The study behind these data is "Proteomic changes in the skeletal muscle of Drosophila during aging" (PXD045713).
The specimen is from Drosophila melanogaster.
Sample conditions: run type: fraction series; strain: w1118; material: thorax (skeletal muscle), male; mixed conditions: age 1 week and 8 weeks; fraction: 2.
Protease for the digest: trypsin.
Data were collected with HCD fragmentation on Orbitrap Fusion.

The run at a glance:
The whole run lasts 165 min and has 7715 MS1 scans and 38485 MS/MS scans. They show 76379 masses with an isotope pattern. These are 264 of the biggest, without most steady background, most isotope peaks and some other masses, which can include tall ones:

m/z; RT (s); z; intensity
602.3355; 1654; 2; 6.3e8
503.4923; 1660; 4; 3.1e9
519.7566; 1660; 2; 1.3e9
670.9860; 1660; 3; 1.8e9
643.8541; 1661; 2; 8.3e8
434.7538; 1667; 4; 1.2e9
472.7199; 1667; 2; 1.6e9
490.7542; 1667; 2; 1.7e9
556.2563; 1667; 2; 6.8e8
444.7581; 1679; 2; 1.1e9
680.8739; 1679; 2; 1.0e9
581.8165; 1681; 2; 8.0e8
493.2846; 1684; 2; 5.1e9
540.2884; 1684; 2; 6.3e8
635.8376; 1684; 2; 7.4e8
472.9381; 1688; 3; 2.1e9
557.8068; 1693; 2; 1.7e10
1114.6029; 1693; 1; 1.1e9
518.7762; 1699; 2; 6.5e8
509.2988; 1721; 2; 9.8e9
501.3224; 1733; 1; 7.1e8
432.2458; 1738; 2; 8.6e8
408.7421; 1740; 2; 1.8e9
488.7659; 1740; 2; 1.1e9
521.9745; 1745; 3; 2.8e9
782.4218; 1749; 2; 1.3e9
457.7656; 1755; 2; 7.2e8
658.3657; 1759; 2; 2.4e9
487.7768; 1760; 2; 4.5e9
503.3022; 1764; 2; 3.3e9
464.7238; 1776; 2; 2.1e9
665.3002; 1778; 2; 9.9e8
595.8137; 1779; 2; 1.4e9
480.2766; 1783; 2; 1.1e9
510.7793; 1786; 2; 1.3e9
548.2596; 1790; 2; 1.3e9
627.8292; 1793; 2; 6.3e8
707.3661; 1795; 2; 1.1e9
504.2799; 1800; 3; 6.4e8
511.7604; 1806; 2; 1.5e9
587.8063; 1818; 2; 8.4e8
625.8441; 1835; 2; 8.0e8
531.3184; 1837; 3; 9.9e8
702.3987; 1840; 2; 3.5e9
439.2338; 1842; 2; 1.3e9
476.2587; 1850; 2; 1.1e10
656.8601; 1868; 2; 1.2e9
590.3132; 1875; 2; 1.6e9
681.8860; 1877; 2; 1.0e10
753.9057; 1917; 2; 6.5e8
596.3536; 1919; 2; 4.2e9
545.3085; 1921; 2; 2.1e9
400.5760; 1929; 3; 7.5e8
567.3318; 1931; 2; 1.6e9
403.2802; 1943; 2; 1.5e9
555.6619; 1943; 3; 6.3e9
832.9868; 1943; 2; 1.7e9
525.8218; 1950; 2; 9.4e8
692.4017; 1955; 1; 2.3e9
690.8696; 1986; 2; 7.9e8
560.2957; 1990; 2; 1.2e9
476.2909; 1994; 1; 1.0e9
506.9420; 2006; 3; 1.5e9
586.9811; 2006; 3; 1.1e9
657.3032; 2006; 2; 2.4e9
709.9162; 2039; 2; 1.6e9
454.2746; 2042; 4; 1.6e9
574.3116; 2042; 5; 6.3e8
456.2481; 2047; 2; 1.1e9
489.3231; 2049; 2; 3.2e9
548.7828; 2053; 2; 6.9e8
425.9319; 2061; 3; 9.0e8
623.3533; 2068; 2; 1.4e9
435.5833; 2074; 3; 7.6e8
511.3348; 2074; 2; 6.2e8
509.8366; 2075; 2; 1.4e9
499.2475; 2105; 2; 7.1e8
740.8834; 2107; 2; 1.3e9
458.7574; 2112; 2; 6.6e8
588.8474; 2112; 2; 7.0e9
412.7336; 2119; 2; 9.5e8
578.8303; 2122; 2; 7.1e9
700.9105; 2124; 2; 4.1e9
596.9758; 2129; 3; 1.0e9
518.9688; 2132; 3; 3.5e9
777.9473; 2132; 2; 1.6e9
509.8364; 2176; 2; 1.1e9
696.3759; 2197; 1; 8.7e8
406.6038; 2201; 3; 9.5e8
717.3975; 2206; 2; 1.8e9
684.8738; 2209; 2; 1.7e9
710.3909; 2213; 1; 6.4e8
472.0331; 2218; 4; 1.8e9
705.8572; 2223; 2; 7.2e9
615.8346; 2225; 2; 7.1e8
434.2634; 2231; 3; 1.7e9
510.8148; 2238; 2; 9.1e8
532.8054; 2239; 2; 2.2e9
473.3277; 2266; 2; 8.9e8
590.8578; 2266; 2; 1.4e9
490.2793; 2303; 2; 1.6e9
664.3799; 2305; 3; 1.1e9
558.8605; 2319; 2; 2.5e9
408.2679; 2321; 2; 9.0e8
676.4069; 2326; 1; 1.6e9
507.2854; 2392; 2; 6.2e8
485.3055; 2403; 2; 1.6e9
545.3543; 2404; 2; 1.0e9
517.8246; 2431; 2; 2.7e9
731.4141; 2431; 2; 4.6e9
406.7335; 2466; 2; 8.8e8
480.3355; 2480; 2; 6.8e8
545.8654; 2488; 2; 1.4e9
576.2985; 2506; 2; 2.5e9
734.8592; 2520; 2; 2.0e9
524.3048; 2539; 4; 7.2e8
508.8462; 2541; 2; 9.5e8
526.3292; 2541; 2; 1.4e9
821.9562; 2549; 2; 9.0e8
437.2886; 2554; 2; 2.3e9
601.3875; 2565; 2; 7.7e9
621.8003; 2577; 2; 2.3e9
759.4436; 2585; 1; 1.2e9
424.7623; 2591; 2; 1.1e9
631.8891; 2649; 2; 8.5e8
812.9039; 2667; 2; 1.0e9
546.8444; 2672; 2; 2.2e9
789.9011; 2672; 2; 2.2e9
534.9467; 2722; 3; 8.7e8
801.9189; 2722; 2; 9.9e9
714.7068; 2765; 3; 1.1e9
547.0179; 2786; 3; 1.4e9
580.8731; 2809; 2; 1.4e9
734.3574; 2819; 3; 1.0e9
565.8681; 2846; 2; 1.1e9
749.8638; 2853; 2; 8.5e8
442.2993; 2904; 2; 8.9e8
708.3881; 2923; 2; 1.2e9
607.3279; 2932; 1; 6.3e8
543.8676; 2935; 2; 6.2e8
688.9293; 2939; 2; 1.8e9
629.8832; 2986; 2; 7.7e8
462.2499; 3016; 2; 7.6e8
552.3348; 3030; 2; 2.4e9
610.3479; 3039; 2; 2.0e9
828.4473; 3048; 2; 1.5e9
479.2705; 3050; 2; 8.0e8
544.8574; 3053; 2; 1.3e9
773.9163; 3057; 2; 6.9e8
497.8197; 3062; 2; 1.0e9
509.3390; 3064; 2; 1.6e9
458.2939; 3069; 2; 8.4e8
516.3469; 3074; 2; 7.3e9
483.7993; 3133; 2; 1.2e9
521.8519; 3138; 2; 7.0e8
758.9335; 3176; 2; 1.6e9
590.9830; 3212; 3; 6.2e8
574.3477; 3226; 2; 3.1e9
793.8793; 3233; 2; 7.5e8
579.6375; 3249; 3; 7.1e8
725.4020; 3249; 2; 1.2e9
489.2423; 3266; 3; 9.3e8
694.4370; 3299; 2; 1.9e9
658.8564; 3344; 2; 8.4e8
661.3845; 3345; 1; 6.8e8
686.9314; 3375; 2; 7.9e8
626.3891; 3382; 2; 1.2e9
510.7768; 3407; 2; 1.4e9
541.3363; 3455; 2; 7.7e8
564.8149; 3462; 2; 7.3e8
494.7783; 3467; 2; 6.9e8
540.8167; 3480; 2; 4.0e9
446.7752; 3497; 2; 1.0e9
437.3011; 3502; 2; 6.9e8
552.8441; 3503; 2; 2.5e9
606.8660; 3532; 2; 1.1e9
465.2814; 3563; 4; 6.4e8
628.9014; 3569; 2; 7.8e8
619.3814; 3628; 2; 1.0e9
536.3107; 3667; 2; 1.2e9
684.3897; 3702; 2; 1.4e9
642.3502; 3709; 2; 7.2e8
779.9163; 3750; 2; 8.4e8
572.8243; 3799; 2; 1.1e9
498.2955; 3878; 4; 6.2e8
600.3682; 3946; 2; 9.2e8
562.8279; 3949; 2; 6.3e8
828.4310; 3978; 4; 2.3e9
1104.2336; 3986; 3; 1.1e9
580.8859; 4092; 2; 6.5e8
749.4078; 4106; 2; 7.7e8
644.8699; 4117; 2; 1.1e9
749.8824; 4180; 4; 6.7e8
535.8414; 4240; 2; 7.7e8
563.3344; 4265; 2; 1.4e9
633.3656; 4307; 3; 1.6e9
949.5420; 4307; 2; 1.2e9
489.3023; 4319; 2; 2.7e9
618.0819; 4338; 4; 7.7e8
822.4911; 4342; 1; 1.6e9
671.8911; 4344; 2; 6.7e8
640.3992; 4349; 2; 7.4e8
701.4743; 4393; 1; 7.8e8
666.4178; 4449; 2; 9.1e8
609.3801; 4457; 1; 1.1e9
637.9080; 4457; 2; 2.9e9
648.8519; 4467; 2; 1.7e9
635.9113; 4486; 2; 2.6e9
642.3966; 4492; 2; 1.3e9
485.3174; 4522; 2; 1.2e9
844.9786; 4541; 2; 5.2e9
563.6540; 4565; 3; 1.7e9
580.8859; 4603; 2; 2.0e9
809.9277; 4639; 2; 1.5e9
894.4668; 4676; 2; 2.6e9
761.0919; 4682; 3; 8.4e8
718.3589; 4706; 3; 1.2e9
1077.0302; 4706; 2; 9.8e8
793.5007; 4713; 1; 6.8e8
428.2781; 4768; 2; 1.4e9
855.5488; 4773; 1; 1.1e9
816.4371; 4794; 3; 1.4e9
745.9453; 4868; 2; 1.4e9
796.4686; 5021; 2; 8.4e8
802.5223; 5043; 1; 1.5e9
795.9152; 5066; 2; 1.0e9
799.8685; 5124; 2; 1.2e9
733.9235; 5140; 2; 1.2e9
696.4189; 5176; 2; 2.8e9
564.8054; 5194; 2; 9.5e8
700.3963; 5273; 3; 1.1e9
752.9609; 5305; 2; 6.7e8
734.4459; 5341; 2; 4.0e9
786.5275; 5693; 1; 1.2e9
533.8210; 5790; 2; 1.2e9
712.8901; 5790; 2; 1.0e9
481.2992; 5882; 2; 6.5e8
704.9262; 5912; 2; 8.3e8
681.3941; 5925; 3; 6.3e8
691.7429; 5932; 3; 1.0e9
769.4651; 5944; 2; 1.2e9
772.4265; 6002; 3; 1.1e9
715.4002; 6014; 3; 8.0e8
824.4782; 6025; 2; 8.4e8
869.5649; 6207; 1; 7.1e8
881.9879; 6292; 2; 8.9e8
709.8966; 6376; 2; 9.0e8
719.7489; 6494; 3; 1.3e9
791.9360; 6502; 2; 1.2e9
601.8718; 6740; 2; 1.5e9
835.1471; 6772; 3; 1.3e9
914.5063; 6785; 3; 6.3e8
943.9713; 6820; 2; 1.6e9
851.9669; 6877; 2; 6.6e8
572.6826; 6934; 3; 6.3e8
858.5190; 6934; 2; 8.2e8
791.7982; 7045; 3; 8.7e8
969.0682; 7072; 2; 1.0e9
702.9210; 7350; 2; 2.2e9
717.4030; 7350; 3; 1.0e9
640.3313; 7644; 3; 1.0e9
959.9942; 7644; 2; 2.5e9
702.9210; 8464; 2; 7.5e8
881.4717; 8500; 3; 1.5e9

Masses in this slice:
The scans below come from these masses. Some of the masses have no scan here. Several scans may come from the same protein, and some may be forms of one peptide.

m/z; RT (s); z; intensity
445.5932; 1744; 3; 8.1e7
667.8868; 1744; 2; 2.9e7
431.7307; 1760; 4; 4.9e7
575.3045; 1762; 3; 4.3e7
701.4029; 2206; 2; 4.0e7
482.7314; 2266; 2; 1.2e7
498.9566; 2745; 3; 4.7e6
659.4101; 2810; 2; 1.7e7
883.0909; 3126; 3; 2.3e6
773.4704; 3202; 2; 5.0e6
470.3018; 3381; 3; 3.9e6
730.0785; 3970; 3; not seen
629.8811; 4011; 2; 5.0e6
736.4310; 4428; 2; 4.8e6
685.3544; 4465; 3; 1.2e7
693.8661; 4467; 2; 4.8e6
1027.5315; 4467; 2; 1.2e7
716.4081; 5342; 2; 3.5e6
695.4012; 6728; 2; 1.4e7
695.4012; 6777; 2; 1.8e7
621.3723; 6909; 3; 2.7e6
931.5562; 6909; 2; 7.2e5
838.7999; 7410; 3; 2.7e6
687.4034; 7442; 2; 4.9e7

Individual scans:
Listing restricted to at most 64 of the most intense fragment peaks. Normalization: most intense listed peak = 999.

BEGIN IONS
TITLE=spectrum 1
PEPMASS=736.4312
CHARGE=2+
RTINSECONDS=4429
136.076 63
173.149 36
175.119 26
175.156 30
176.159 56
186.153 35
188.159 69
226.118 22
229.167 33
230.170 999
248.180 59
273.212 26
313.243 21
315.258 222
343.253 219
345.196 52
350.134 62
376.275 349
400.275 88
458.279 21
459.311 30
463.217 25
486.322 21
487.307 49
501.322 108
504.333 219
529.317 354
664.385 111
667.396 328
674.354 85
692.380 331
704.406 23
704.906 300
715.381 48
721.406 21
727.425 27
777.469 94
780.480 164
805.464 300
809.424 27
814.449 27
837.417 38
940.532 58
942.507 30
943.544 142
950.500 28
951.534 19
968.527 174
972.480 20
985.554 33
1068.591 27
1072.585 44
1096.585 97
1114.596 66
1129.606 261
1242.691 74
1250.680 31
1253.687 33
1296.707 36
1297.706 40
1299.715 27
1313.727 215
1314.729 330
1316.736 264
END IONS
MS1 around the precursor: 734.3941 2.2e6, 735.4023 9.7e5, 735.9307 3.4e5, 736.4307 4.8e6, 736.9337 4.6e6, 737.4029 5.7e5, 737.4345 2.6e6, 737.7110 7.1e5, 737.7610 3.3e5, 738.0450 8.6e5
Annotated peaks: {"376.275": "y1 +K(tmt)", "504.333": "y2 +Q", "667.396": "y3 +Y", "780.480": "y4 +L", "943.544": "y5 +Y", "1072.585": "y6 +E", "1129.606": "y7 +G", "343.253": "b1 +(tmt)-I", "400.275": "b2 +G", "529.317": "b3 +E", "692.380": "b4 +Y", "805.464": "b5 +L", "968.527": "b6 +Y", "1096.585": "b7 +Q", "486.322": "y2-H2O", "487.307": "y2-NH3", "315.258": "a1", "501.322": "a3", "664.385": "a4", "777.469": "a5", "940.532": "a6", "1068.591": "a7", "727.425": "precursor-H2O²⁺", "350.134": "internal-GEY", "463.217": "internal-GEYL", "136.076": "imm. Y", "230.170": "whole tag"}
Call: (tmt)-IGEYLYQK(tmt) (0.99)
Source protein: Protein EFR3 homolog cmp44E (stmA, Q8IGJ0)

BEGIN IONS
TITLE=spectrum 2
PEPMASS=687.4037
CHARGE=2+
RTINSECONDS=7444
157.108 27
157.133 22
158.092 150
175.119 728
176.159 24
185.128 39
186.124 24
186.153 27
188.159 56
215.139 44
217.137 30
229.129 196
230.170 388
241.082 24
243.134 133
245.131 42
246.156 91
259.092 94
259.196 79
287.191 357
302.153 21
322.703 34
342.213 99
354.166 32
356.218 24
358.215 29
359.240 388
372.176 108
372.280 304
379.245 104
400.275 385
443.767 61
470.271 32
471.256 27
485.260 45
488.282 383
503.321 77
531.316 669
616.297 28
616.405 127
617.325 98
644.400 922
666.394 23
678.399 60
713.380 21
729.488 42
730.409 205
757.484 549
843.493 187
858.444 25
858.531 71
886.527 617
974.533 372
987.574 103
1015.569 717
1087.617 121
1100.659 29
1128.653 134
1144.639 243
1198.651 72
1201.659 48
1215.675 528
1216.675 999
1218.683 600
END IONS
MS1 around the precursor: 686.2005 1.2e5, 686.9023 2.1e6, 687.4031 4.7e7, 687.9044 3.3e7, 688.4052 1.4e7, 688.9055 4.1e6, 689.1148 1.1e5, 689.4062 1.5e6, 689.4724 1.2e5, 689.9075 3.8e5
Annotated peaks: {"175.119": "y1 +R", "246.156": "y2 +A", "359.240": "y3 +L", "488.282": "y4 +E", "617.325": "y5 +E", "730.409": "y6 +L", "843.493": "y7 +I", "974.533": "y8 +M", "1087.617": "y9 +I", "287.191": "b1 +(tmt)-G", "400.275": "b2 +I", "531.316": "b3 +M", "644.400": "b4 +I", "757.484": "b5 +L", "886.527": "b6 +E", "1015.569": "b7 +E", "1128.653": "b8 +L", "157.108": "y1-H2O", "158.092": "y1-NH3", "229.129": "y2-NH3", "342.213": "y3-NH3", "470.271": "y4-H2O", "471.256": "y4-NH3", "713.380": "y6-NH3", "259.196": "a1", "372.280": "a2", "503.321": "a3", "616.405": "a4", "729.488": "a5", "858.531": "a6", "987.574": "a7", "1100.659": "a8", "678.399": "precursor-H2O²⁺", "157.133": "internal-LA-CO", "185.128": "internal-LA", "215.139": "internal-LE-CO", "217.137": "internal-IM-CO", "241.082": "internal-EE-H2O", "243.134": "internal-LE", "245.131": "internal-IM", "259.092": "internal-EE", "354.166": "internal-LEE-H2O", "356.218": "internal-ILE", "358.215": "internal-IMI", "372.176": "internal-LEE", "485.260": "internal-ILEE", "230.170": "whole tag"}
Call: (tmt)-GIMILEELAR (0.99)
Source protein: Mitochondrial fission 1 protein (Fis1, B7YZT2)

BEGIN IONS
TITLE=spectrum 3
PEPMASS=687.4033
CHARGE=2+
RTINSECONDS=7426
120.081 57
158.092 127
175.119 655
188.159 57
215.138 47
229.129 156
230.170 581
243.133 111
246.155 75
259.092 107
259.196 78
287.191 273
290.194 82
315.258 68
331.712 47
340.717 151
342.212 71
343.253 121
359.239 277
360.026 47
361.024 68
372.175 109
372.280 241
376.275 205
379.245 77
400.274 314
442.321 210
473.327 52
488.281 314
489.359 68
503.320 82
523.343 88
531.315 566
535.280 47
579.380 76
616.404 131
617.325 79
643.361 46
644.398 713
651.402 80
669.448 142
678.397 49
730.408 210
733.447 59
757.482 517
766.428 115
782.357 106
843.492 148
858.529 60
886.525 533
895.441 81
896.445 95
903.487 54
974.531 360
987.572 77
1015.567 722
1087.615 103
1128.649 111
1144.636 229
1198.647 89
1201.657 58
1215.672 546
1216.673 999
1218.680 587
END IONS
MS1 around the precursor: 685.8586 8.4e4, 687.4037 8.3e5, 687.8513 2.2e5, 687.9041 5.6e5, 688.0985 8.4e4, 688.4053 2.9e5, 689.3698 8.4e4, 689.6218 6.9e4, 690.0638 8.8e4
Same precursor as scan 2 and at about the same time. Recurring here: scan 2's y2, y3, y4, y5, y6, y7, y8 and y9.
Annotated peaks: {"175.119": "y1 +R", "246.155": "y2 +A", "359.239": "y3 +L", "488.281": "y4 +E", "617.325": "y5 +E", "730.408": "y6 +L", "843.492": "y7 +I", "974.531": "y8 +M", "1087.615": "y9 +I", "287.191": "b1 +(tmt)-G", "400.274": "b2 +I", "531.315": "b3 +M", "644.398": "b4 +I", "757.482": "b5 +L", "886.525": "b6 +E", "1015.567": "b7 +E", "1128.649": "b8 +L", "158.092": "y1-NH3", "229.129": "y2-NH3", "342.212": "y3-NH3", "259.196": "a1", "372.280": "a2", "503.320": "a3", "616.404": "a4", "858.529": "a6", "987.572": "a7", "678.397": "precursor-H2O²⁺", "215.138": "internal-LE-CO", "243.133": "internal-LE", "259.092": "internal-EE", "372.175": "internal-LEE", "230.170": "whole tag"}
Call: (tmt)-GIMILEELAR (0.99)
Source protein: Mitochondrial fission 1 protein (Fis1, B7YZT2)

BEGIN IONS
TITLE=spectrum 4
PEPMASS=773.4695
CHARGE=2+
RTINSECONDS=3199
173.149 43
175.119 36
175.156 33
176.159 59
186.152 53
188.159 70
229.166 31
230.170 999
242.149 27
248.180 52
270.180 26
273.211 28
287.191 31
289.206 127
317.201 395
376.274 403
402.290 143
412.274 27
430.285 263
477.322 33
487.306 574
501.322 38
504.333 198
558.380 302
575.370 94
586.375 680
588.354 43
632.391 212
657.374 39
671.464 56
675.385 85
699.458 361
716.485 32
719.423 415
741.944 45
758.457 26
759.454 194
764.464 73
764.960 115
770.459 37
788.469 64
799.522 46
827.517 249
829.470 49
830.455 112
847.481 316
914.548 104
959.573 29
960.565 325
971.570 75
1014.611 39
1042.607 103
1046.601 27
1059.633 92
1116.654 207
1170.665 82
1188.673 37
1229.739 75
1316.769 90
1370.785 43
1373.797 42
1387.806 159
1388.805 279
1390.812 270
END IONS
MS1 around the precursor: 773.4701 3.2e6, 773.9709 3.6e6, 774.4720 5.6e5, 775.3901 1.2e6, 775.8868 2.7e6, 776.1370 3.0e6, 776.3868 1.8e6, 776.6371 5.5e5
Annotated peaks: {"376.274": "y1 +K(tmt)", "504.333": "y2 +Q", "575.370": "y3 +A", "632.391": "y4 +G", "719.423": "y5 +S", "847.481": "y6 +Q", "960.565": "y7 +I", "1059.633": "y8 +V", "1116.654": "y9 +G", "1229.739": "y10 +L", "317.201": "b1 +(tmt)-S", "430.285": "b2 +L", "487.306": "b3 +G", "586.375": "b4 +V", "699.458": "b5 +I", "827.517": "b6 +Q", "914.548": "b7 +S", "971.570": "b8 +G", "1042.607": "b9 +A", "1170.665": "b10 +Q", "829.470": "y6-H2O", "830.455": "y6-NH3", "412.274": "b2-H2O", "289.206": "a1", "402.290": "a2", "558.380": "a4", "671.464": "a5", "799.522": "a6", "1014.611": "a9", "764.464": "precursor-H2O²⁺", "764.960": "precursor-NH3²⁺", "242.149": "internal-IQ", "270.180": "internal-LGV", "230.170": "whole tag"}
Call: (tmt)-SLGVIQSGAQK(tmt) (0.99)
Source protein: GAS2-like protein pickled eggs (pigs, Q9W3Y4)

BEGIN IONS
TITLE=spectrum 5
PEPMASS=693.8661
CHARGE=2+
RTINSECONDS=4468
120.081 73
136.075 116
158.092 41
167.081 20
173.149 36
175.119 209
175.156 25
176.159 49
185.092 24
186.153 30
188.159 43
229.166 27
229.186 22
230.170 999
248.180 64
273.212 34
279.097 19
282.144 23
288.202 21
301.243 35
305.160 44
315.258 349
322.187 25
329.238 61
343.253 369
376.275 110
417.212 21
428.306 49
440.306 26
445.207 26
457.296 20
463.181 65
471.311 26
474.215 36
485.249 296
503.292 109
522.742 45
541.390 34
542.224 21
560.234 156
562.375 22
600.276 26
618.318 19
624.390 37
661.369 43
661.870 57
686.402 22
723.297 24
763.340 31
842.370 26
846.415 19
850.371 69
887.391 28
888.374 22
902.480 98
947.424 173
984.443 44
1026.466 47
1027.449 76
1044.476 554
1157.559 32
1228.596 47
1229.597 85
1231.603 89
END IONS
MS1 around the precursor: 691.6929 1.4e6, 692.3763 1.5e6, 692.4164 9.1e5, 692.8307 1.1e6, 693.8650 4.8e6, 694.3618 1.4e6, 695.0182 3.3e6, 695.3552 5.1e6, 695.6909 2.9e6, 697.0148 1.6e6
Annotated peaks: {"175.119": "y1 +R", "322.187": "y2 +F", "485.249": "y3 +Y", "600.276": "y4 +D", "763.340": "y5 +Y", "850.371": "y6 +S", "947.424": "y7 +P", "474.215": "y7²⁺", "1044.476": "y8 +P", "522.742": "y8²⁺", "343.253": "b1 +(tmt)-L", "440.306": "b2 +P", "624.390": "b4 +PS", "902.480": "b6 +YD", "158.092": "y1-NH3", "305.160": "y2-NH3", "1026.466": "y8-H2O", "1027.449": "y8-NH3", "315.258": "a1", "167.081": "internal-PS-H2O", "185.092": "internal-PS", "279.097": "internal-YD", "282.144": "internal-PPS", "445.207": "internal-PPSY", "463.181": "internal-PSYD", "560.234": "internal-PPSYD", "723.297": "internal-PPSYDY", "120.081": "imm. F", "136.075": "imm. Y", "230.170": "whole tag"}
Call: (tmt)-LPPSYDYFR (0.99)
Source protein: High-affinity choline transporter 1 (ChT, Q9VE46)

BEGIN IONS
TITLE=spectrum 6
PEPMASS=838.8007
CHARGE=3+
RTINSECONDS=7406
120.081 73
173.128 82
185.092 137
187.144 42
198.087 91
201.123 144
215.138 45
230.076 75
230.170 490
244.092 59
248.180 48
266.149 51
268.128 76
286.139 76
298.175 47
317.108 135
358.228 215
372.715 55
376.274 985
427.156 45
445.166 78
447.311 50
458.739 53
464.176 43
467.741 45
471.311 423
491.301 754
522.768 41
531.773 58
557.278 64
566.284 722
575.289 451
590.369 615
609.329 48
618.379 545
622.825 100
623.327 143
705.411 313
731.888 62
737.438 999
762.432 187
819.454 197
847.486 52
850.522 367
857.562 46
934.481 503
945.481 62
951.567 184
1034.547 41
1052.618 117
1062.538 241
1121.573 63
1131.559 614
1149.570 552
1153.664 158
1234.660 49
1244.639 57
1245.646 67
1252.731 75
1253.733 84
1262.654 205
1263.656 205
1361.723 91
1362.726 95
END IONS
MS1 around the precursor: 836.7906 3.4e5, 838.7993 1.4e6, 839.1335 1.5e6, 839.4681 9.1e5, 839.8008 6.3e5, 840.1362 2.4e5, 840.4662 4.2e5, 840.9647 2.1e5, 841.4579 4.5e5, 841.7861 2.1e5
Annotated peaks: {"376.274": "y1 +K(tmt)", "491.301": "y2 +D", "590.369": "y3 +V", "737.438": "y4 +F", "850.522": "y5 +L", "951.567": "y6 +T", "1052.618": "y7 +T", "1153.664": "y8 +T", "1252.731": "y9 +V", "358.228": "b1 +(tmt)-Q", "471.311": "b2 +I", "618.379": "b3 +F", "705.411": "b4 +S", "762.432": "b5 +G", "819.454": "b6 +G", "934.481": "b7 +D", "1062.538": "b8 +Q", "1149.570": "b9 +S", "1262.654": "b10 +I", "1361.723": "b11 +V", "1131.559": "b9-H2O", "1244.639": "b10-H2O", "1034.547": "a8", "1121.573": "a9", "1234.660": "a10", "173.128": "internal-SI-CO", "187.144": "internal-TL-CO", "201.123": "internal-SI", "215.138": "internal-TL", "230.076": "internal-GGD", "244.092": "internal-DQ", "317.108": "internal-SGGD", "120.081": "imm. F", "230.170": "whole tag", "1245.646": "b10-H2O 13C", "1253.733": "y9 13C", "1263.656": "b10 13C", "1362.726": "b11 13C"}
Call: (tmt)-QIFSGGDQSIVTTTLFVDK(tmt) (0.99)
Source protein: HECT and RLD domain containing E3 ubiquitin ligase 4, isoform C (Herc4, E8NHA2)

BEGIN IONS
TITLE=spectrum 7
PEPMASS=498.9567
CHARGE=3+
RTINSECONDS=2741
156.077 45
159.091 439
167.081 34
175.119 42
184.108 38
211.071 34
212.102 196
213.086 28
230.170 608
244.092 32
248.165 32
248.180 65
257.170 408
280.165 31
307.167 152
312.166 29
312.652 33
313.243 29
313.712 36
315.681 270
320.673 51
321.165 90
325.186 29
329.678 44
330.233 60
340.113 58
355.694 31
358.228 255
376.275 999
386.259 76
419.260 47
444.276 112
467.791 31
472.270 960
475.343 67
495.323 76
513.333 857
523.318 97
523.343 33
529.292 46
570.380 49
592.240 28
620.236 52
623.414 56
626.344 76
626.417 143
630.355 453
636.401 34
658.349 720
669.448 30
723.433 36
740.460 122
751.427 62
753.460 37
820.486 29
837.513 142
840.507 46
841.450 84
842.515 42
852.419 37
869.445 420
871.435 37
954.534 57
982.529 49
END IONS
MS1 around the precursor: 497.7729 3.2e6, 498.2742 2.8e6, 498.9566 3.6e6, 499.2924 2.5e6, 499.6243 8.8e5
Annotated peaks: {"376.275": "y1 +K(tmt)", "513.333": "y2 +H", "257.170": "y2²⁺", "626.417": "y3 +I", "313.712": "y3²⁺", "740.460": "y4 +N", "837.513": "y5 +P", "419.260": "y5²⁺", "358.228": "b1 +(tmt)-Q", "472.270": "b2 +N", "658.349": "b3 +W", "869.445": "b5 +PN", "982.529": "b6 +I", "495.323": "y2-H2O", "723.433": "y4-NH3", "820.486": "y5-NH3", "852.419": "b5-NH3", "330.233": "a1", "444.276": "a2", "630.355": "a3", "841.450": "a5", "954.534": "a6", "184.108": "internal-PN-CO", "212.102": "internal-PN", "325.186": "internal-PNI", "159.091": "imm. W", "230.170": "whole tag"}
Call: (tmt)-QNWPNIHK(tmt) (0.99)
Source protein: Head-specific guanylate cyclase (Gycalpha99B, Q07093)

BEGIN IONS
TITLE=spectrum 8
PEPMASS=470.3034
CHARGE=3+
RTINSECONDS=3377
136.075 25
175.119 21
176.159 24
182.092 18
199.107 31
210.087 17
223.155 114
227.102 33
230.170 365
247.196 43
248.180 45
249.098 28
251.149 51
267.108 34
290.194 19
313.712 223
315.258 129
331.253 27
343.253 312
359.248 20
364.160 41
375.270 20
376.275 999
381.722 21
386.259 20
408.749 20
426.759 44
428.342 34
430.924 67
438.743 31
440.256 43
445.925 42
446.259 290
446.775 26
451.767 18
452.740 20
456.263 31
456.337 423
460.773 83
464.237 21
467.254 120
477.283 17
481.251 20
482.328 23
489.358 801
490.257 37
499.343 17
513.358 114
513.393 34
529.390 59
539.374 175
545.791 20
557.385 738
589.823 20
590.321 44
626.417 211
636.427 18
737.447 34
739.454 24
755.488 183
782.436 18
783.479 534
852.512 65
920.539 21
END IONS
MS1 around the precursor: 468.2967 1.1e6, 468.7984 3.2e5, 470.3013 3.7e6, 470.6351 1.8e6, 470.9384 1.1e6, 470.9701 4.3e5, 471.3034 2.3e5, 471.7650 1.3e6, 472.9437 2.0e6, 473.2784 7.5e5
Annotated peaks: {"376.275": "y1 +K(tmt)", "489.358": "y2 +I", "626.417": "y3 +H", "313.712": "y3²⁺", "852.512": "y5 +PE", "426.759": "y5²⁺", "477.283": "y6²⁺ +T", "343.253": "b1 +(tmt)-I", "456.337": "b2 +L", "557.385": "b3 +T", "783.479": "b5 +PE", "920.539": "b6 +H", "460.773": "b6²⁺", "359.248": "y1-NH3", "737.447": "y4-H2O", "539.374": "b3-H2O", "636.427": "b4-H2O", "451.767": "b6-H2O²⁺", "315.258": "a1", "428.342": "a2", "529.390": "a3", "755.488": "a5", "199.107": "internal-TP", "223.155": "internal-HI-CO", "227.102": "internal-PE", "249.098": "internal-EH-H2O", "251.149": "internal-HI", "267.108": "internal-EH", "364.160": "internal-PEH", "230.170": "whole tag"}
Call: (tmt)-ILTPEHIK(tmt) (0.99)
Source protein: Probable RNA-binding protein EIF1AD (CG31957, Q8IQ13)

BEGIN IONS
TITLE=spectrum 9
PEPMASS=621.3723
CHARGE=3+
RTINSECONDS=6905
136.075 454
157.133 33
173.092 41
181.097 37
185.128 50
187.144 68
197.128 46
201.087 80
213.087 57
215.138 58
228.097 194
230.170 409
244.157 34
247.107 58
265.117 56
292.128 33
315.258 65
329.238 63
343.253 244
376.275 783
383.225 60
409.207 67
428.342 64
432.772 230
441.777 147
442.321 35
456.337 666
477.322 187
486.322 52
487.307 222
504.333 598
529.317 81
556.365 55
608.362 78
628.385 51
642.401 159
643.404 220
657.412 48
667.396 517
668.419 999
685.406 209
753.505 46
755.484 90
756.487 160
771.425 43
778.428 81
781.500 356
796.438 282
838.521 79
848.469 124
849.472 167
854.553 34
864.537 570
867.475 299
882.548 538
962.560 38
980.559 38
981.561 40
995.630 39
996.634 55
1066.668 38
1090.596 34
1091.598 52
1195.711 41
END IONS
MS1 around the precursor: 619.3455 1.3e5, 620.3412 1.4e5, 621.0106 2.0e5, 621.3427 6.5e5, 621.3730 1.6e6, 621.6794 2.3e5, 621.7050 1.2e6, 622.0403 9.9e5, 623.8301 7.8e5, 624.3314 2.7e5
Annotated peaks: {"376.275": "y1 +K(tmt)", "504.333": "y2 +Q", "667.396": "y3 +Y", "796.438": "y4 +E", "867.475": "y5 +A", "980.559": "y6 +I", "343.253": "b1 +(tmt)-L", "456.337": "b2 +L", "668.419": "b4 +PD", "781.500": "b5 +I", "882.548": "b6 +T", "995.630": "b7 +I", "1066.668": "b8 +A", "1195.711": "b9 +E", "486.322": "y2-H2O", "487.307": "y2-NH3", "244.157": "y2-NH3²⁺", "778.428": "y4-H2O", "849.472": "y5-H2O", "864.537": "b6-H2O", "315.258": "a1", "428.342": "a2", "753.505": "a5", "854.553": "a6", "157.133": "internal-IA-CO", "173.092": "internal-AE-CO", "185.128": "internal-IA", "187.144": "internal-IT-CO", "197.128": "internal-IT-H2O", "201.087": "internal-AE", "213.087": "internal-PD", "215.138": "internal-IT", "292.128": "internal-YQ", "136.075": "imm. Y", "230.170": "whole tag", "981.561": "y6 13C"}
Call: (tmt)-LLPDITIAEYQK(tmt) (0.99)
Source protein: Vacuolar protein sorting-associated protein 53 homolog (Vps53, Q9VQY8)

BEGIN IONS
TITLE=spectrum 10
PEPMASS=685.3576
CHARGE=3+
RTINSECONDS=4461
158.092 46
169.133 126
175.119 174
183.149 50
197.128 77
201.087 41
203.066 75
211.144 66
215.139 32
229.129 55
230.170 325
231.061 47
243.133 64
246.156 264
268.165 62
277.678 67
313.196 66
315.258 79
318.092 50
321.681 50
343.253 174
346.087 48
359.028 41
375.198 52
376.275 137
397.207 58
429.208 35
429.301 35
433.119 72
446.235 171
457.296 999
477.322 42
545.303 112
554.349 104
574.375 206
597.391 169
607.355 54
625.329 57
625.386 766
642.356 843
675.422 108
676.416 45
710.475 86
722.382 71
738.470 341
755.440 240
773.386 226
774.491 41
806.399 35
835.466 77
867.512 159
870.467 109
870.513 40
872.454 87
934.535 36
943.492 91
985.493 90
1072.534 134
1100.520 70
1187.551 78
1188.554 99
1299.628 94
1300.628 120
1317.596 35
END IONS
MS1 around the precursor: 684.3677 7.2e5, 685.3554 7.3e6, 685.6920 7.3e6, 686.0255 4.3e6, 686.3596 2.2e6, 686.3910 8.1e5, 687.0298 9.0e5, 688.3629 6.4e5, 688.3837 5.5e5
Annotated peaks: {"175.119": "y1 +R", "246.156": "y2 +A", "375.198": "y3 +E", "446.235": "y4 +A", "545.303": "y5 +V", "642.356": "y6 +P", "321.681": "y6²⁺", "755.440": "y7 +L", "870.467": "y8 +D", "985.493": "y9 +D", "1100.520": "y10 +D", "1187.551": "y11 +S", "343.253": "b1 +(tmt)-I", "457.296": "b2 +N", "554.349": "b3 +P", "625.386": "b4 +A", "738.470": "b5 +L", "867.512": "b6 +E", "1299.628": "b10", "158.092": "y1-NH3", "229.129": "y2-NH3", "429.208": "y4-NH3", "625.329": "y6-NH3", "315.258": "a1", "429.301": "a2", "597.391": "a4", "710.475": "a5", "169.133": "internal-PV-CO", "183.149": "internal-LP-CO", "197.128": "internal-PV", "201.087": "internal-AE", "203.066": "internal-SD", "211.144": "internal-LP", "215.139": "internal-LE-CO", "231.061": "internal-DD", "243.133": "internal-LE", "268.165": "internal-PVA", "318.092": "internal-SDD", "346.087": "internal-DDD", "397.207": "internal-PVAE", "433.119": "internal-SDDD", "230.170": "whole tag", "1188.554": "y11 13C", "1300.628": "b10 13C"}
Call: (tmt)-INPALESDDDLPVAEAR (0.99)
Source protein: High-affinity choline transporter 1 (ChT, Q9VE46)

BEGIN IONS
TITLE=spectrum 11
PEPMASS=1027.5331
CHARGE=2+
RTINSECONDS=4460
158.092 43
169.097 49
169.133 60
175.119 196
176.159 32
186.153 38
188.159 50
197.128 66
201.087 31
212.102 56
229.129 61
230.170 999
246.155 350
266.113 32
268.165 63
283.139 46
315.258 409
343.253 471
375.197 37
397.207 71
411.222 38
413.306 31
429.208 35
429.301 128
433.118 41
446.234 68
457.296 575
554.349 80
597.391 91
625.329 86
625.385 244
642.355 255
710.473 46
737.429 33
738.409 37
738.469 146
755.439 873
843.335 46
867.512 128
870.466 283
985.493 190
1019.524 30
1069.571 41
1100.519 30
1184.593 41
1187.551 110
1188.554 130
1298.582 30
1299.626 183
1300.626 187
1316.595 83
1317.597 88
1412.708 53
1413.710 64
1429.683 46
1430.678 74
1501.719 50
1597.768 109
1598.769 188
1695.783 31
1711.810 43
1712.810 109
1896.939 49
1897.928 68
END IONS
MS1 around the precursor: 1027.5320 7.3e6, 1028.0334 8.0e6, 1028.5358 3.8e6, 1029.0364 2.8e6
The same neutral mass as scan 10, at another charge and at about the same time. Shared peaks include that scan's y3, y4, y6, y7, y8, y9, y10 and y11.
Annotated peaks: {"175.119": "y1 +R", "246.155": "y2 +A", "375.197": "y3 +E", "446.234": "y4 +A", "642.355": "y6 +PV", "755.439": "y7 +L", "870.466": "y8 +D", "985.493": "y9 +D", "1100.519": "y10 +D", "1187.551": "y11 +S", "1316.595": "y12 +E", "1429.683": "y13 +L", "1597.768": "y15 +PA", "1711.810": "y16 +N", "343.253": "b1 +(tmt)-I", "457.296": "b2 +N", "554.349": "b3 +P", "625.385": "b4 +A", "738.469": "b5 +L", "867.512": "b6 +E", "1069.571": "b8 +SD", "1184.593": "b9 +D", "1299.626": "b10 +D", "1412.708": "b11 +L", "158.092": "y1-NH3", "229.129": "y2-NH3", "429.208": "y4-NH3", "625.329": "y6-NH3", "737.429": "y7-H2O", "738.409": "y7-NH3", "1298.582": "y12-H2O", "315.258": "a1", "429.301": "a2", "597.391": "a4", "710.473": "a5", "169.097": "internal-PA", "169.133": "internal-PV-CO", "197.128": "internal-PV", "201.087": "internal-AE", "212.102": "internal-NP", "268.165": "internal-PVA", "283.139": "internal-NPA", "397.207": "internal-PVAE", "411.222": "internal-PALE", "433.118": "internal-SDDD", "230.170": "whole tag", "1188.554": "y11 13C", "1300.626": "b10 13C", "1317.597": "y12 13C", "1413.710": "b11 13C", "1430.678": "y13 13C", "1598.769": "y15 13C"}
Call: (tmt)-INPALESDDDLPVAEAR (0.99)
Source protein: High-affinity choline transporter 1 (ChT, Q9VE46)

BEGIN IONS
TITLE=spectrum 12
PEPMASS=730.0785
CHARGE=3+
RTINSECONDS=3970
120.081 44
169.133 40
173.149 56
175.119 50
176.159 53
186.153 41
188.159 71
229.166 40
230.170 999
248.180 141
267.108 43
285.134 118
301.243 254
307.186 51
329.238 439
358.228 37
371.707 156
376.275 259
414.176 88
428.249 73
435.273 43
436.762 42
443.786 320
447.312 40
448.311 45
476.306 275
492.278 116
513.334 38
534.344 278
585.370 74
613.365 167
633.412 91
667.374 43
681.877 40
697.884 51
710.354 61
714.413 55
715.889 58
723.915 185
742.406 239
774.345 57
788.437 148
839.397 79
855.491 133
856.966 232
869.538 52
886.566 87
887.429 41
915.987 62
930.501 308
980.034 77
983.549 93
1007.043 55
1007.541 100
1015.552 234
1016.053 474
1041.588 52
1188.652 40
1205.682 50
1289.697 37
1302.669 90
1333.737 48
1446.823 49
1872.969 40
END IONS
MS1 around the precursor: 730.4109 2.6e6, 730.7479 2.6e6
Annotated peaks: {"376.275": "y1 +K(tmt)", "534.344": "y3 +GT", "633.412": "y4 +V", "886.566": "y6 +RP", "443.786": "y6²⁺", "1205.682": "y9 +FGD", "1333.737": "y10 +Q", "667.374": "y10²⁺", "1446.823": "y11 +L", "723.915": "y11²⁺", "788.437": "y12²⁺ +E", "856.966": "y13²⁺ +H", "930.501": "y14²⁺ +F", "329.238": "b1 +(tmt)-V", "476.306": "b2 +F", "613.365": "b3 +H", "307.186": "b3²⁺", "742.406": "b4 +E", "371.707": "b4²⁺", "855.491": "b5 +L", "428.249": "b5²⁺", "983.549": "b6 +Q", "492.278": "b6²⁺", "1302.669": "b9 +FGD", "869.538": "y6-NH3", "435.273": "y6-NH3²⁺", "1041.588": "y8-NH3", "1188.652": "y9-NH3", "301.243": "a1", "448.311": "a2", "585.370": "a3", "714.413": "a4", "267.108": "internal-HE", "285.134": "internal-FH", "414.176": "internal-FHE", "120.081": "imm. F", "230.170": "whole tag"}
Call: (tmt)-VFHELQFGDRPVGTK(tmt) (0.99)
Source protein: Ubiquitin carboxyl-terminal hydrolase 7 (Usp7, Q9VYQ8)

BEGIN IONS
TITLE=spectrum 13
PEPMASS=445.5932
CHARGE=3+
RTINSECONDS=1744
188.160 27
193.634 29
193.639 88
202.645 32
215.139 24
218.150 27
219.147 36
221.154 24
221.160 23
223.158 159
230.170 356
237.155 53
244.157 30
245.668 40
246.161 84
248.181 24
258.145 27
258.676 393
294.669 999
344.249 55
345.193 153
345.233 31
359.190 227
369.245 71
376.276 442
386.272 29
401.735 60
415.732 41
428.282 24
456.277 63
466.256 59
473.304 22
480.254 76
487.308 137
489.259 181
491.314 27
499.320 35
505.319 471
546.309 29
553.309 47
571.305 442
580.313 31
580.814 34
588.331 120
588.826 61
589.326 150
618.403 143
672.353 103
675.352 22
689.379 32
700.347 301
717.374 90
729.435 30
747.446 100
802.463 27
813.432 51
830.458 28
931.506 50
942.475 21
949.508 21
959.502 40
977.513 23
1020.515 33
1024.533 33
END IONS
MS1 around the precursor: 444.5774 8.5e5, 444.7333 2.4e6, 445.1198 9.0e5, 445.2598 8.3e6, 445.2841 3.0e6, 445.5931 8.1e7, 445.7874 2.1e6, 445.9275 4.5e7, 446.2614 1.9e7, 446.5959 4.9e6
Annotated peaks: {"376.276": "y1 +K(tmt)", "505.319": "y2 +E", "618.403": "y3 +L", "747.446": "y4 +E", "949.508": "y6 +SD", "386.272": "b1 +(tmt)-R", "193.639": "b1²⁺", "473.304": "b2 +S", "237.155": "b2²⁺", "588.331": "b3 +D", "294.669": "b3²⁺", "717.374": "b4 +E", "359.190": "b4²⁺", "830.458": "b5 +L", "415.732": "b5²⁺", "959.502": "b6 +E", "480.254": "b6²⁺", "487.308": "y2-H2O", "244.157": "y2-H2O²⁺", "729.435": "y4-H2O", "456.277": "b2-NH3", "571.305": "b3-NH3", "700.347": "b4-NH3", "813.432": "b5-NH3", "942.475": "b6-NH3", "689.379": "a4", "802.463": "a5", "931.506": "a6", "230.170": "whole tag"}
Call: (tmt)-RSDELEK(tmt) (0.99)
Source protein: Soluble guanylate cyclase 89Da (Gyc89Da, Q9VEU6) (or a close relative)

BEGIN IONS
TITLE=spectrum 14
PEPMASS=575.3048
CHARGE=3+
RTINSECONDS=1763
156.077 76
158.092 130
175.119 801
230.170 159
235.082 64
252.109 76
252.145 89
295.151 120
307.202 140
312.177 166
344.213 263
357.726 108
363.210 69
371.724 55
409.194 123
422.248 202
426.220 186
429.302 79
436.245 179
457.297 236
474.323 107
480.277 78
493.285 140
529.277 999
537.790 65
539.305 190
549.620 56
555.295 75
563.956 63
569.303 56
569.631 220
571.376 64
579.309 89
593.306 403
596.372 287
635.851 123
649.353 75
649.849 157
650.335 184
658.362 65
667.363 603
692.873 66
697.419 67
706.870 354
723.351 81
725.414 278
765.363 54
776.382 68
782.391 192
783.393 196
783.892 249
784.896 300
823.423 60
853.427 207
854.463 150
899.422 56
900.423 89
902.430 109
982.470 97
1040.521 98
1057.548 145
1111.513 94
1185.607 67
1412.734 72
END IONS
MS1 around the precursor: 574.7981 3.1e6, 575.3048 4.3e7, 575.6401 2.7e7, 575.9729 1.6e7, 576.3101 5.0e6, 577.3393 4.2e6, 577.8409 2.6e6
Annotated peaks: {"175.119": "y1 +R", "312.177": "y2 +H", "426.220": "y3 +N", "539.305": "y4 +L", "667.363": "y5 +Q", "782.391": "y6 +D", "853.427": "y7 +A", "982.470": "y8 +E", "1111.513": "y9 +E", "344.213": "b1 +(tmt)-N", "457.297": "b2 +L", "307.202": "b3²⁺ +R", "371.724": "b4²⁺ +E", "436.245": "b5²⁺ +E", "1057.548": "b7 +AD", "529.277": "b7²⁺", "1185.607": "b8 +Q", "593.306": "b8²⁺", "649.849": "b9²⁺ +L", "1412.734": "b10 +N", "706.870": "b10²⁺", "158.092": "y1-NH3", "295.151": "y2-NH3", "409.194": "y3-NH3", "650.335": "y5-NH3", "765.363": "y6-NH3", "596.372": "b3-NH3", "725.414": "b4-NH3", "363.210": "b4-NH3²⁺", "854.463": "b5-NH3", "1040.521": "b7-NH3", "429.302": "a2", "569.303": "precursor-H2O³⁺", "569.631": "precursor-NH3³⁺", "252.109": "internal-NH", "230.170": "whole tag"}
Call: (tmt)-NLREEADQLNHR (0.99)
Source protein: Laminin subunit gamma-1 (LanB2, P15215)

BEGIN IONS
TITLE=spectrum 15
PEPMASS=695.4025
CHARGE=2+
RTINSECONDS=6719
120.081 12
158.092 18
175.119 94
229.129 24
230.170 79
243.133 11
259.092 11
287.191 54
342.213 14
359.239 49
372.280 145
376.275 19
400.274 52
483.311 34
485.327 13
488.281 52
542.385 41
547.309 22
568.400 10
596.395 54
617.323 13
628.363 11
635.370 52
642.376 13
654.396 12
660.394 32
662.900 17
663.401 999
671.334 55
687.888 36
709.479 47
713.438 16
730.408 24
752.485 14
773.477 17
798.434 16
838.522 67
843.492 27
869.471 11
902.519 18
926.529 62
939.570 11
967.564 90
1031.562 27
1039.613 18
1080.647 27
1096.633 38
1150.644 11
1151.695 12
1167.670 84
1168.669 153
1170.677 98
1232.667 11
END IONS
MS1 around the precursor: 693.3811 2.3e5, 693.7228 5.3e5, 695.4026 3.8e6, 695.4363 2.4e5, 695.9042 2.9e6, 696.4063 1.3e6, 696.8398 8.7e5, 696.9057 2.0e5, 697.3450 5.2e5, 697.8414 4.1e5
Compared with scan 2, this peptide measures about 16.00 Da heavier. The peaks in common include scan 2's b1, b2, y1, y3, y4, y5, y6 and y7. Shifted by that mass: that scan's b3 to 547.309, b4 to 660.394, b5 to 773.477, b6 to 902.519, b7 to 1031.562.
Annotated peaks: {"175.119": "y1 +R", "359.239": "y3 +LA", "488.281": "y4 +E", "617.323": "y5 +E", "730.408": "y6 +L", "843.492": "y7 +I", "287.191": "b1 +(tmt)-G", "400.274": "b2 +I", "547.309": "b3 +M(ox)", "660.394": "b4 +I", "773.477": "b5 +L", "902.519": "b6 +E", "1031.562": "b7 +E", "158.092": "y1-NH3", "229.129": "y2-NH3", "342.213": "y3-NH3", "926.529": "y8-CH4SO", "1039.613": "y9-CH4SO", "483.311": "b3-CH4SO", "596.395": "b4-CH4SO", "642.376": "b4-H2O", "709.479": "b5-CH4SO", "838.522": "b6-CH4SO", "967.564": "b7-CH4SO", "1080.647": "b8-CH4SO", "372.280": "a2", "663.401": "precursor-CH4SO²⁺", "230.170": "whole tag"}
Call: (tmt)-GIM(ox)ILEELAR (0.99)
Source protein: Mitochondrial fission 1 protein (Fis1, B7YZT2)

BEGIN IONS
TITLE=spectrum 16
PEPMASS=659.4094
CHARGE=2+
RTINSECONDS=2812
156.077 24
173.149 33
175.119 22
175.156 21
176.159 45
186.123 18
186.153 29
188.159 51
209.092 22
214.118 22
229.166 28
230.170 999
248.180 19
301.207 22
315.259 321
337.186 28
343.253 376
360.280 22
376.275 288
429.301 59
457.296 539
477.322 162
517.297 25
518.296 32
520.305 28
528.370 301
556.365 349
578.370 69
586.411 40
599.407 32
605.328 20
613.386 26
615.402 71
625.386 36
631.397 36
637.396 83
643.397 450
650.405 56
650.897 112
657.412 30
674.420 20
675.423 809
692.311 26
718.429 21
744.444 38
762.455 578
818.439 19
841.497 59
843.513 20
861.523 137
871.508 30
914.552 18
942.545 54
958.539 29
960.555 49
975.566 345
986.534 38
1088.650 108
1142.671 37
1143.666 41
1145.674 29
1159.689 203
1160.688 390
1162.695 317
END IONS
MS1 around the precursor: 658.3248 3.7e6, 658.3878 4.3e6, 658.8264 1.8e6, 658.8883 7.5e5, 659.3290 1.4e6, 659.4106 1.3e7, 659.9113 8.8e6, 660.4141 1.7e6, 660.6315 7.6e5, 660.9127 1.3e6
Annotated peaks: {"376.275": "y1 +K(tmt)", "477.322": "y2 +T", "578.370": "y3 +T", "675.423": "y4 +P", "762.455": "y5 +S", "861.523": "y6 +V", "975.566": "y7 +N", "343.253": "b1 +(tmt)-I", "457.296": "b2 +N", "556.365": "b3 +V", "643.397": "b4 +S", "841.497": "b6 +PT", "942.545": "b7 +T", "657.412": "y4-H2O", "744.444": "y5-H2O", "843.513": "y6-H2O", "958.539": "y7-NH3", "625.386": "b4-H2O", "315.259": "a1", "429.301": "a2", "528.370": "a3", "615.402": "a4", "914.552": "a7", "650.405": "precursor-H2O²⁺", "650.897": "precursor-NH3²⁺", "186.123": "internal-NV-CO", "214.118": "internal-NV", "230.170": "whole tag"}
Call: (tmt)-INVSPTTK(tmt) (0.99)
Source protein: Head-specific guanylate cyclase (Gycalpha99B, Q07093)

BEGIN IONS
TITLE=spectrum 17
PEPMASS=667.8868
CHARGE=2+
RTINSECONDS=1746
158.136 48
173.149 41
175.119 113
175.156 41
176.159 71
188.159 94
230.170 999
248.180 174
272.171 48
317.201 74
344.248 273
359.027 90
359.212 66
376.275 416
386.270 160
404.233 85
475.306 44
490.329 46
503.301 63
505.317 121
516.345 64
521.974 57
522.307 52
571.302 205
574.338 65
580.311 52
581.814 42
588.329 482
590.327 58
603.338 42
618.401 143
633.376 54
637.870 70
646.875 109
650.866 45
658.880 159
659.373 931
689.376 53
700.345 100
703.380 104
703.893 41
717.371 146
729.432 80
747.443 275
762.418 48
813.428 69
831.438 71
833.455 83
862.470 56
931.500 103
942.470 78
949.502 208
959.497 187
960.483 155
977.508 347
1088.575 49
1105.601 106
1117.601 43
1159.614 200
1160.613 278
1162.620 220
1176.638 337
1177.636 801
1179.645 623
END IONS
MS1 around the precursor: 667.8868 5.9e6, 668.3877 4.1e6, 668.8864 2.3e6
The same neutral mass as scan 13, at another charge and at about the same time. The peaks in common include that scan's b3, b4, b6, y1, y2, y3, y4 and y6.
Annotated peaks: {"376.275": "y1 +K(tmt)", "505.317": "y2 +E", "618.401": "y3 +L", "747.443": "y4 +E", "862.470": "y5 +D", "949.502": "y6 +S", "386.270": "b1 +(tmt)-R", "588.329": "b3 +SD", "717.371": "b4 +E", "959.497": "b6 +LE", "729.432": "y4-H2O", "571.302": "b3-NH3", "700.345": "b4-NH3", "813.428": "b5-NH3", "942.470": "b6-NH3", "689.376": "a4", "931.500": "a6", "658.880": "precursor-H2O²⁺", "659.373": "precursor-NH3²⁺", "230.170": "whole tag"}
Call: (tmt)-RSDELEK(tmt) (0.99)
Source protein: Soluble guanylate cyclase 89Da (Gyc89Da, Q9VEU6) (or a close relative)

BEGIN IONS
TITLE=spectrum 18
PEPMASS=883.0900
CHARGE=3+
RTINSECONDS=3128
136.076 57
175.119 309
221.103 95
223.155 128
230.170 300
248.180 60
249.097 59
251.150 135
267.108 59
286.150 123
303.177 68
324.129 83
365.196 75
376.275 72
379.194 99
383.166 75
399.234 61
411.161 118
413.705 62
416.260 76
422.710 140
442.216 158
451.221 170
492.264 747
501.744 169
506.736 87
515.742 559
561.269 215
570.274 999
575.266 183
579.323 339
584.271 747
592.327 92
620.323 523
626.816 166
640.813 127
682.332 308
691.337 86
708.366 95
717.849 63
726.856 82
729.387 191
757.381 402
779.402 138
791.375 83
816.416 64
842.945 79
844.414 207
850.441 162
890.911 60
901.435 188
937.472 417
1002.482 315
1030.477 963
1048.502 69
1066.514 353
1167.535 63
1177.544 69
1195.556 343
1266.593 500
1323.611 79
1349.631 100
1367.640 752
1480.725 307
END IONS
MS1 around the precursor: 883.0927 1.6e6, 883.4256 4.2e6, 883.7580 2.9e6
Annotated peaks: {"175.119": "y1 +R", "303.177": "y2 +Q", "416.260": "y3 +L", "579.323": "y4 +Y", "708.366": "y5 +E", "779.402": "y6 +A", "850.441": "y7 +A", "937.472": "y8 +S", "1066.514": "y9 +E", "1195.556": "y10 +E", "1266.593": "y11 +A", "1367.640": "y12 +T", "1480.725": "y13 +L", "492.264": "b2 +(tmt)-FD", "620.323": "b3 +Q", "757.381": "b4 +H", "379.194": "b4²⁺", "844.414": "b5 +S", "422.710": "b5²⁺", "901.435": "b6 +G", "451.221": "b6²⁺", "1030.477": "b7 +E", "515.742": "b7²⁺", "1167.535": "b8 +H", "584.271": "b8²⁺", "640.813": "b9²⁺ +L", "691.337": "b10²⁺ +T", "726.856": "b11²⁺ +A", "791.375": "b12²⁺ +E", "286.150": "y2-NH3", "399.234": "y3-NH3", "1048.502": "y9-H2O", "1177.544": "y10-H2O", "1349.631": "y12-H2O", "413.705": "b5-H2O²⁺", "442.216": "b6-H2O²⁺", "506.736": "b7-H2O²⁺", "575.266": "b8-H2O²⁺", "682.332": "b10-H2O²⁺", "717.849": "b11-H2O²⁺", "592.327": "a3", "729.387": "a4", "816.416": "a5", "1002.482": "a7", "223.155": "internal-HL-CO", "249.097": "internal-EH-H2O", "251.150": "internal-HL", "267.108": "internal-EH", "324.129": "internal-GEH", "411.161": "internal-HSGE", "136.076": "imm. Y", "230.170": "whole tag"}
Call: (tmt)-FDQHSGEHLTAEESAAEYLQR (0.99)
Source protein: ATP-binding cassette sub-family F member 1 (Dmel\CG1703, Q9VYW4)

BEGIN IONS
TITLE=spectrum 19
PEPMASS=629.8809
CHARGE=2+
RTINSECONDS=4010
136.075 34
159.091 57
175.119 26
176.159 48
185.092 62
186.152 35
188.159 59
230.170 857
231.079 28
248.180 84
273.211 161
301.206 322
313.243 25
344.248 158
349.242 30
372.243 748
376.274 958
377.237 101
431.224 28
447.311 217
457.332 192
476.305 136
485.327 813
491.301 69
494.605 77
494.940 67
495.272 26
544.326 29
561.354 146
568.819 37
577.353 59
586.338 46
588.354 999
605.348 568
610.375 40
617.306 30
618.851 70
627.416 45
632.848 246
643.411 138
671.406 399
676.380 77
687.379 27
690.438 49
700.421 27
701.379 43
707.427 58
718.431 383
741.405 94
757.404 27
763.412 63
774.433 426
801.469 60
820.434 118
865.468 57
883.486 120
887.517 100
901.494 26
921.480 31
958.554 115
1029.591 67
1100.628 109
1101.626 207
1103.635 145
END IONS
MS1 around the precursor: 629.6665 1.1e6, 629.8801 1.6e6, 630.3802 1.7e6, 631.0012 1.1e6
Annotated peaks: {"376.274": "y1 +K(tmt)", "491.301": "y2 +D", "588.354": "y3 +P", "774.433": "y4 +W", "887.517": "y5 +I", "958.554": "y6 +A", "301.206": "b1 +(tmt)-A", "372.243": "b2 +A", "485.327": "b3 +I", "671.406": "b4 +W", "883.486": "b6 +PD", "757.404": "y4-NH3", "865.468": "b6-H2O", "273.211": "a1", "344.248": "a2", "457.332": "a3", "643.411": "a4", "159.091": "imm. W", "230.170": "whole tag"}
Call: (tmt)-AAIWPDK(tmt) (0.99)
Source protein: Probable RNA-binding protein EIF1AD (CG31957, Q8IQ13)

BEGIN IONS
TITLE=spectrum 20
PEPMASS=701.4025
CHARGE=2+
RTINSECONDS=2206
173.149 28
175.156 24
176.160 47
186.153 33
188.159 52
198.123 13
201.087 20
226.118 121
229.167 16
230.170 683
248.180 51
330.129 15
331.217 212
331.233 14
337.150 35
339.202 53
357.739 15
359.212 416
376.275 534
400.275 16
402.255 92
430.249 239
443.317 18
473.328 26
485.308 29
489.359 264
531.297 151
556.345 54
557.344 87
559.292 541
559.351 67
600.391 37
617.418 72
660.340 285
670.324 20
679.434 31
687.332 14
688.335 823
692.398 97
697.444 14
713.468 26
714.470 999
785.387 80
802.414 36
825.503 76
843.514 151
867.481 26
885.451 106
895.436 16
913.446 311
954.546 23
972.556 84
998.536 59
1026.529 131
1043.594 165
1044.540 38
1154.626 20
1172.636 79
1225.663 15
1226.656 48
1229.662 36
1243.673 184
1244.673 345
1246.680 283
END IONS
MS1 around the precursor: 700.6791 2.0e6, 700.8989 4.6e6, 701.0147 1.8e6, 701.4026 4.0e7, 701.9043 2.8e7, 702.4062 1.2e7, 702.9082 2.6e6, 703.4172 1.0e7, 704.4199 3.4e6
Annotated peaks: {"376.275": "y1 +K(tmt)", "617.418": "y3 +IQ", "714.470": "y4 +P", "357.739": "y4²⁺", "843.514": "y5 +E", "972.556": "y6 +E", "1043.594": "y7 +A", "359.212": "b1 +(tmt)-E", "430.249": "b2 +A", "559.292": "b3 +E", "688.335": "b4 +E", "785.387": "b5 +P", "1026.529": "b7 +IQ", "600.391": "y3-NH3", "697.444": "y4-NH3", "825.503": "y5-H2O", "954.546": "y6-H2O", "670.324": "b4-H2O", "331.217": "a1", "402.255": "a2", "531.297": "a3", "660.340": "a4", "998.536": "a7", "692.398": "precursor-H2O²⁺", "201.087": "internal-AE", "330.129": "internal-AEE", "339.202": "internal-PIQ", "230.170": "whole tag"}
Call: (tmt)-EAEEPIQK(tmt) (0.55)

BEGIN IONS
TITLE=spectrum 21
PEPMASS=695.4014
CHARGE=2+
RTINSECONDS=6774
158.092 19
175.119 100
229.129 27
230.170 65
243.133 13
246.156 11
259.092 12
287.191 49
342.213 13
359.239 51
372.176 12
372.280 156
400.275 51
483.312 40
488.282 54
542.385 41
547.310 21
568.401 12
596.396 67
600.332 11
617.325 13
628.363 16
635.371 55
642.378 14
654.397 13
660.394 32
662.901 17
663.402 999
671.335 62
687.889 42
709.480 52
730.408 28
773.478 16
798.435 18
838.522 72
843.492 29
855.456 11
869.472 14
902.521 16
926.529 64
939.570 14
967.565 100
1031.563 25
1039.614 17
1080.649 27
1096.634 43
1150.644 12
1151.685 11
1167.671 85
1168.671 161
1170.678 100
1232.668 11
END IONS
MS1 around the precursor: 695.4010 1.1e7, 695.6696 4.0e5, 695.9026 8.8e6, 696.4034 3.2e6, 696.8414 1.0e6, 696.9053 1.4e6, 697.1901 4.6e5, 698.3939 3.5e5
The same precursor as scan 15. The peaks in common include that scan's b6, b7, y1, y3, y4, y5, y6 and y7.
Annotated peaks: {"175.119": "y1 +R", "246.156": "y2 +A", "359.239": "y3 +L", "488.282": "y4 +E", "617.325": "y5 +E", "730.408": "y6 +L", "843.492": "y7 +I", "287.191": "b1 +(tmt)-G", "400.275": "b2 +I", "547.310": "b3 +M(ox)", "660.394": "b4 +I", "773.478": "b5 +L", "902.521": "b6 +E", "1031.563": "b7 +E", "158.092": "y1-NH3", "229.129": "y2-NH3", "342.213": "y3-NH3", "926.529": "y8-CH4SO", "1039.614": "y9-CH4SO", "483.312": "b3-CH4SO", "596.396": "b4-CH4SO", "642.378": "b4-H2O", "709.480": "b5-CH4SO", "838.522": "b6-CH4SO", "967.565": "b7-CH4SO", "1080.649": "b8-CH4SO", "1151.685": "b9-CH4SO", "372.280": "a2", "663.402": "precursor-CH4SO²⁺", "372.176": "internal-LEE", "230.170": "whole tag"}
Call: (tmt)-GIM(ox)ILEELAR (0.99)
Source protein: Mitochondrial fission 1 protein (Fis1, B7YZT2)

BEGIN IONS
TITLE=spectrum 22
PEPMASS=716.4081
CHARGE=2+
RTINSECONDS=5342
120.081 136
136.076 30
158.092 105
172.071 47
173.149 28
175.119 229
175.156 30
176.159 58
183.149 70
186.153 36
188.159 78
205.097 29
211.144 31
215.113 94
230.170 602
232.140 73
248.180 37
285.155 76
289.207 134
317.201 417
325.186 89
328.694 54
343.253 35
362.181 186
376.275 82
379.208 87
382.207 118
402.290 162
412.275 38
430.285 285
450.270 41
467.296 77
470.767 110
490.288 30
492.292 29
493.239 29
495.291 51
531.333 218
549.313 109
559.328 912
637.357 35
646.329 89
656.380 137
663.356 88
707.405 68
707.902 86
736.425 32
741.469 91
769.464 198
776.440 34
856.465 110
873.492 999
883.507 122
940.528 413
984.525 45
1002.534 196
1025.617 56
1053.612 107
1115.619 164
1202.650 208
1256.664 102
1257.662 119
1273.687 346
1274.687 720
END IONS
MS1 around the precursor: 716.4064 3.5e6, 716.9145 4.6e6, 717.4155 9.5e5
Annotated peaks: {"175.119": "y1 +R", "232.140": "y2 +G", "379.208": "y3 +F", "492.292": "y4 +I", "549.313": "y5 +G", "663.356": "y6 +N", "776.440": "y7 +I", "873.492": "y8 +P", "1002.534": "y9 +E", "1115.619": "y10 +L", "317.201": "b1 +(tmt)-S", "430.285": "b2 +L", "559.328": "b3 +E", "656.380": "b4 +P", "769.464": "b5 +I", "883.507": "b6 +N", "940.528": "b7 +G", "1053.612": "b8 +I", "158.092": "y1-NH3", "215.113": "y2-NH3", "362.181": "y3-NH3", "646.329": "y6-NH3", "856.465": "y8-NH3", "984.525": "y9-H2O", "412.275": "b2-H2O", "289.207": "a1", "402.290": "a2", "531.333": "a3", "741.469": "a5", "1025.617": "a8", "707.405": "precursor-H2O²⁺", "707.902": "precursor-NH3²⁺", "172.071": "internal-NG", "183.149": "internal-PI-CO", "205.097": "internal-FG", "211.144": "internal-PI", "285.155": "internal-ING", "325.186": "internal-PIN", "382.207": "internal-PING", "495.291": "internal-PINGI", "120.081": "imm. F", "230.170": "whole tag"}
Call: (tmt)-SLEPINGIFGR (0.99)
Source protein: LD34147p (Dmel\CG5080, Q7K3E2)

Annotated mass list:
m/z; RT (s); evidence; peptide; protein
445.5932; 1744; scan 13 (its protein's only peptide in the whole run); (tmt)-RSDELEK(tmt); Gyc89Da (or a close relative) (rests on one peptide)
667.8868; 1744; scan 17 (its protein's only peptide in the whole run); (tmt)-RSDELEK(tmt); Gyc89Da (or a close relative) (rests on one peptide)
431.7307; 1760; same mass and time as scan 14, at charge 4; (tmt)-NLREEADQLNHR; LanB2
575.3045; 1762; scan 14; (tmt)-NLREEADQLNHR; LanB2
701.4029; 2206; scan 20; (tmt)-EAEEPIQK(tmt) (uncertain); -
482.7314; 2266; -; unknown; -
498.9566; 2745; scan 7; (tmt)-QNWPNIHK(tmt); Gycalpha99B
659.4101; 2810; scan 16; (tmt)-INVSPTTK(tmt); Gycalpha99B
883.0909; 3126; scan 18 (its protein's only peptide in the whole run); (tmt)-FDQHSGEHLTAEESAAEYLQR; ATP-binding cassette sub-family F member 1 (Q9VYW4) (rests on one peptide)
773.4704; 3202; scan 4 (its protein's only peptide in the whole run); (tmt)-SLGVIQSGAQK(tmt); pigs (rests on one peptide)
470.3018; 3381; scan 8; (tmt)-ILTPEHIK(tmt); CG31957
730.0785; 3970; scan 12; (tmt)-VFHELQFGDRPVGTK(tmt); Usp7
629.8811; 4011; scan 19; (tmt)-AAIWPDK(tmt); CG31957
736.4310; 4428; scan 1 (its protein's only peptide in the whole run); (tmt)-IGEYLYQK(tmt); stmA (rests on one peptide)
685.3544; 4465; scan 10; (tmt)-INPALESDDDLPVAEAR; ChT
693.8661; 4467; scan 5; (tmt)-LPPSYDYFR; ChT
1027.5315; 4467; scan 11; (tmt)-INPALESDDDLPVAEAR; ChT
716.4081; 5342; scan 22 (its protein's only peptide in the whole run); (tmt)-SLEPINGIFGR; LD34147p (Q7K3E2) (rests on one peptide)
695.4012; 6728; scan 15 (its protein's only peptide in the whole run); (tmt)-GIM(ox)ILEELAR; Fis1 (rests on one peptide)
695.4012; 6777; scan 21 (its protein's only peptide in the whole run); (tmt)-GIM(ox)ILEELAR; Fis1 (rests on one peptide)
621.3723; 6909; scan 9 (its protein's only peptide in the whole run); (tmt)-LLPDITIAEYQK(tmt); Vps53 (rests on one peptide)
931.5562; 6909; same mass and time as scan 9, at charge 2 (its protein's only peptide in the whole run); (tmt)-LLPDITIAEYQK(tmt); Vps53 (rests on one peptide)
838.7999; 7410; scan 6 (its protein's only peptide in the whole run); (tmt)-QIFSGGDQSIVTTTLFVDK(tmt); Herc4 (rests on one peptide)
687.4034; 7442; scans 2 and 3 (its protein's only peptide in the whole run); (tmt)-GIMILEELAR; Fis1 (rests on one peptide)

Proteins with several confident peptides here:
- Scans 5, 10 and 11: 2 peptides of High-affinity choline transporter 1 (ChT, Q9VE46). These scans cover residues 493-501 and 549-565 of its 614 residues.
- Scans 7 and 16: 2 peptides of Head-specific guanylate cyclase (Gycalpha99B, Q07093). These scans cover residues 71-78 and 601-608 of its 676 residues.
- Scans 8 and 19: 2 peptides of Probable RNA-binding protein EIF1AD (CG31957, Q8IQ13). These scans cover residues 91-98 and 103-109 of its 159 residues.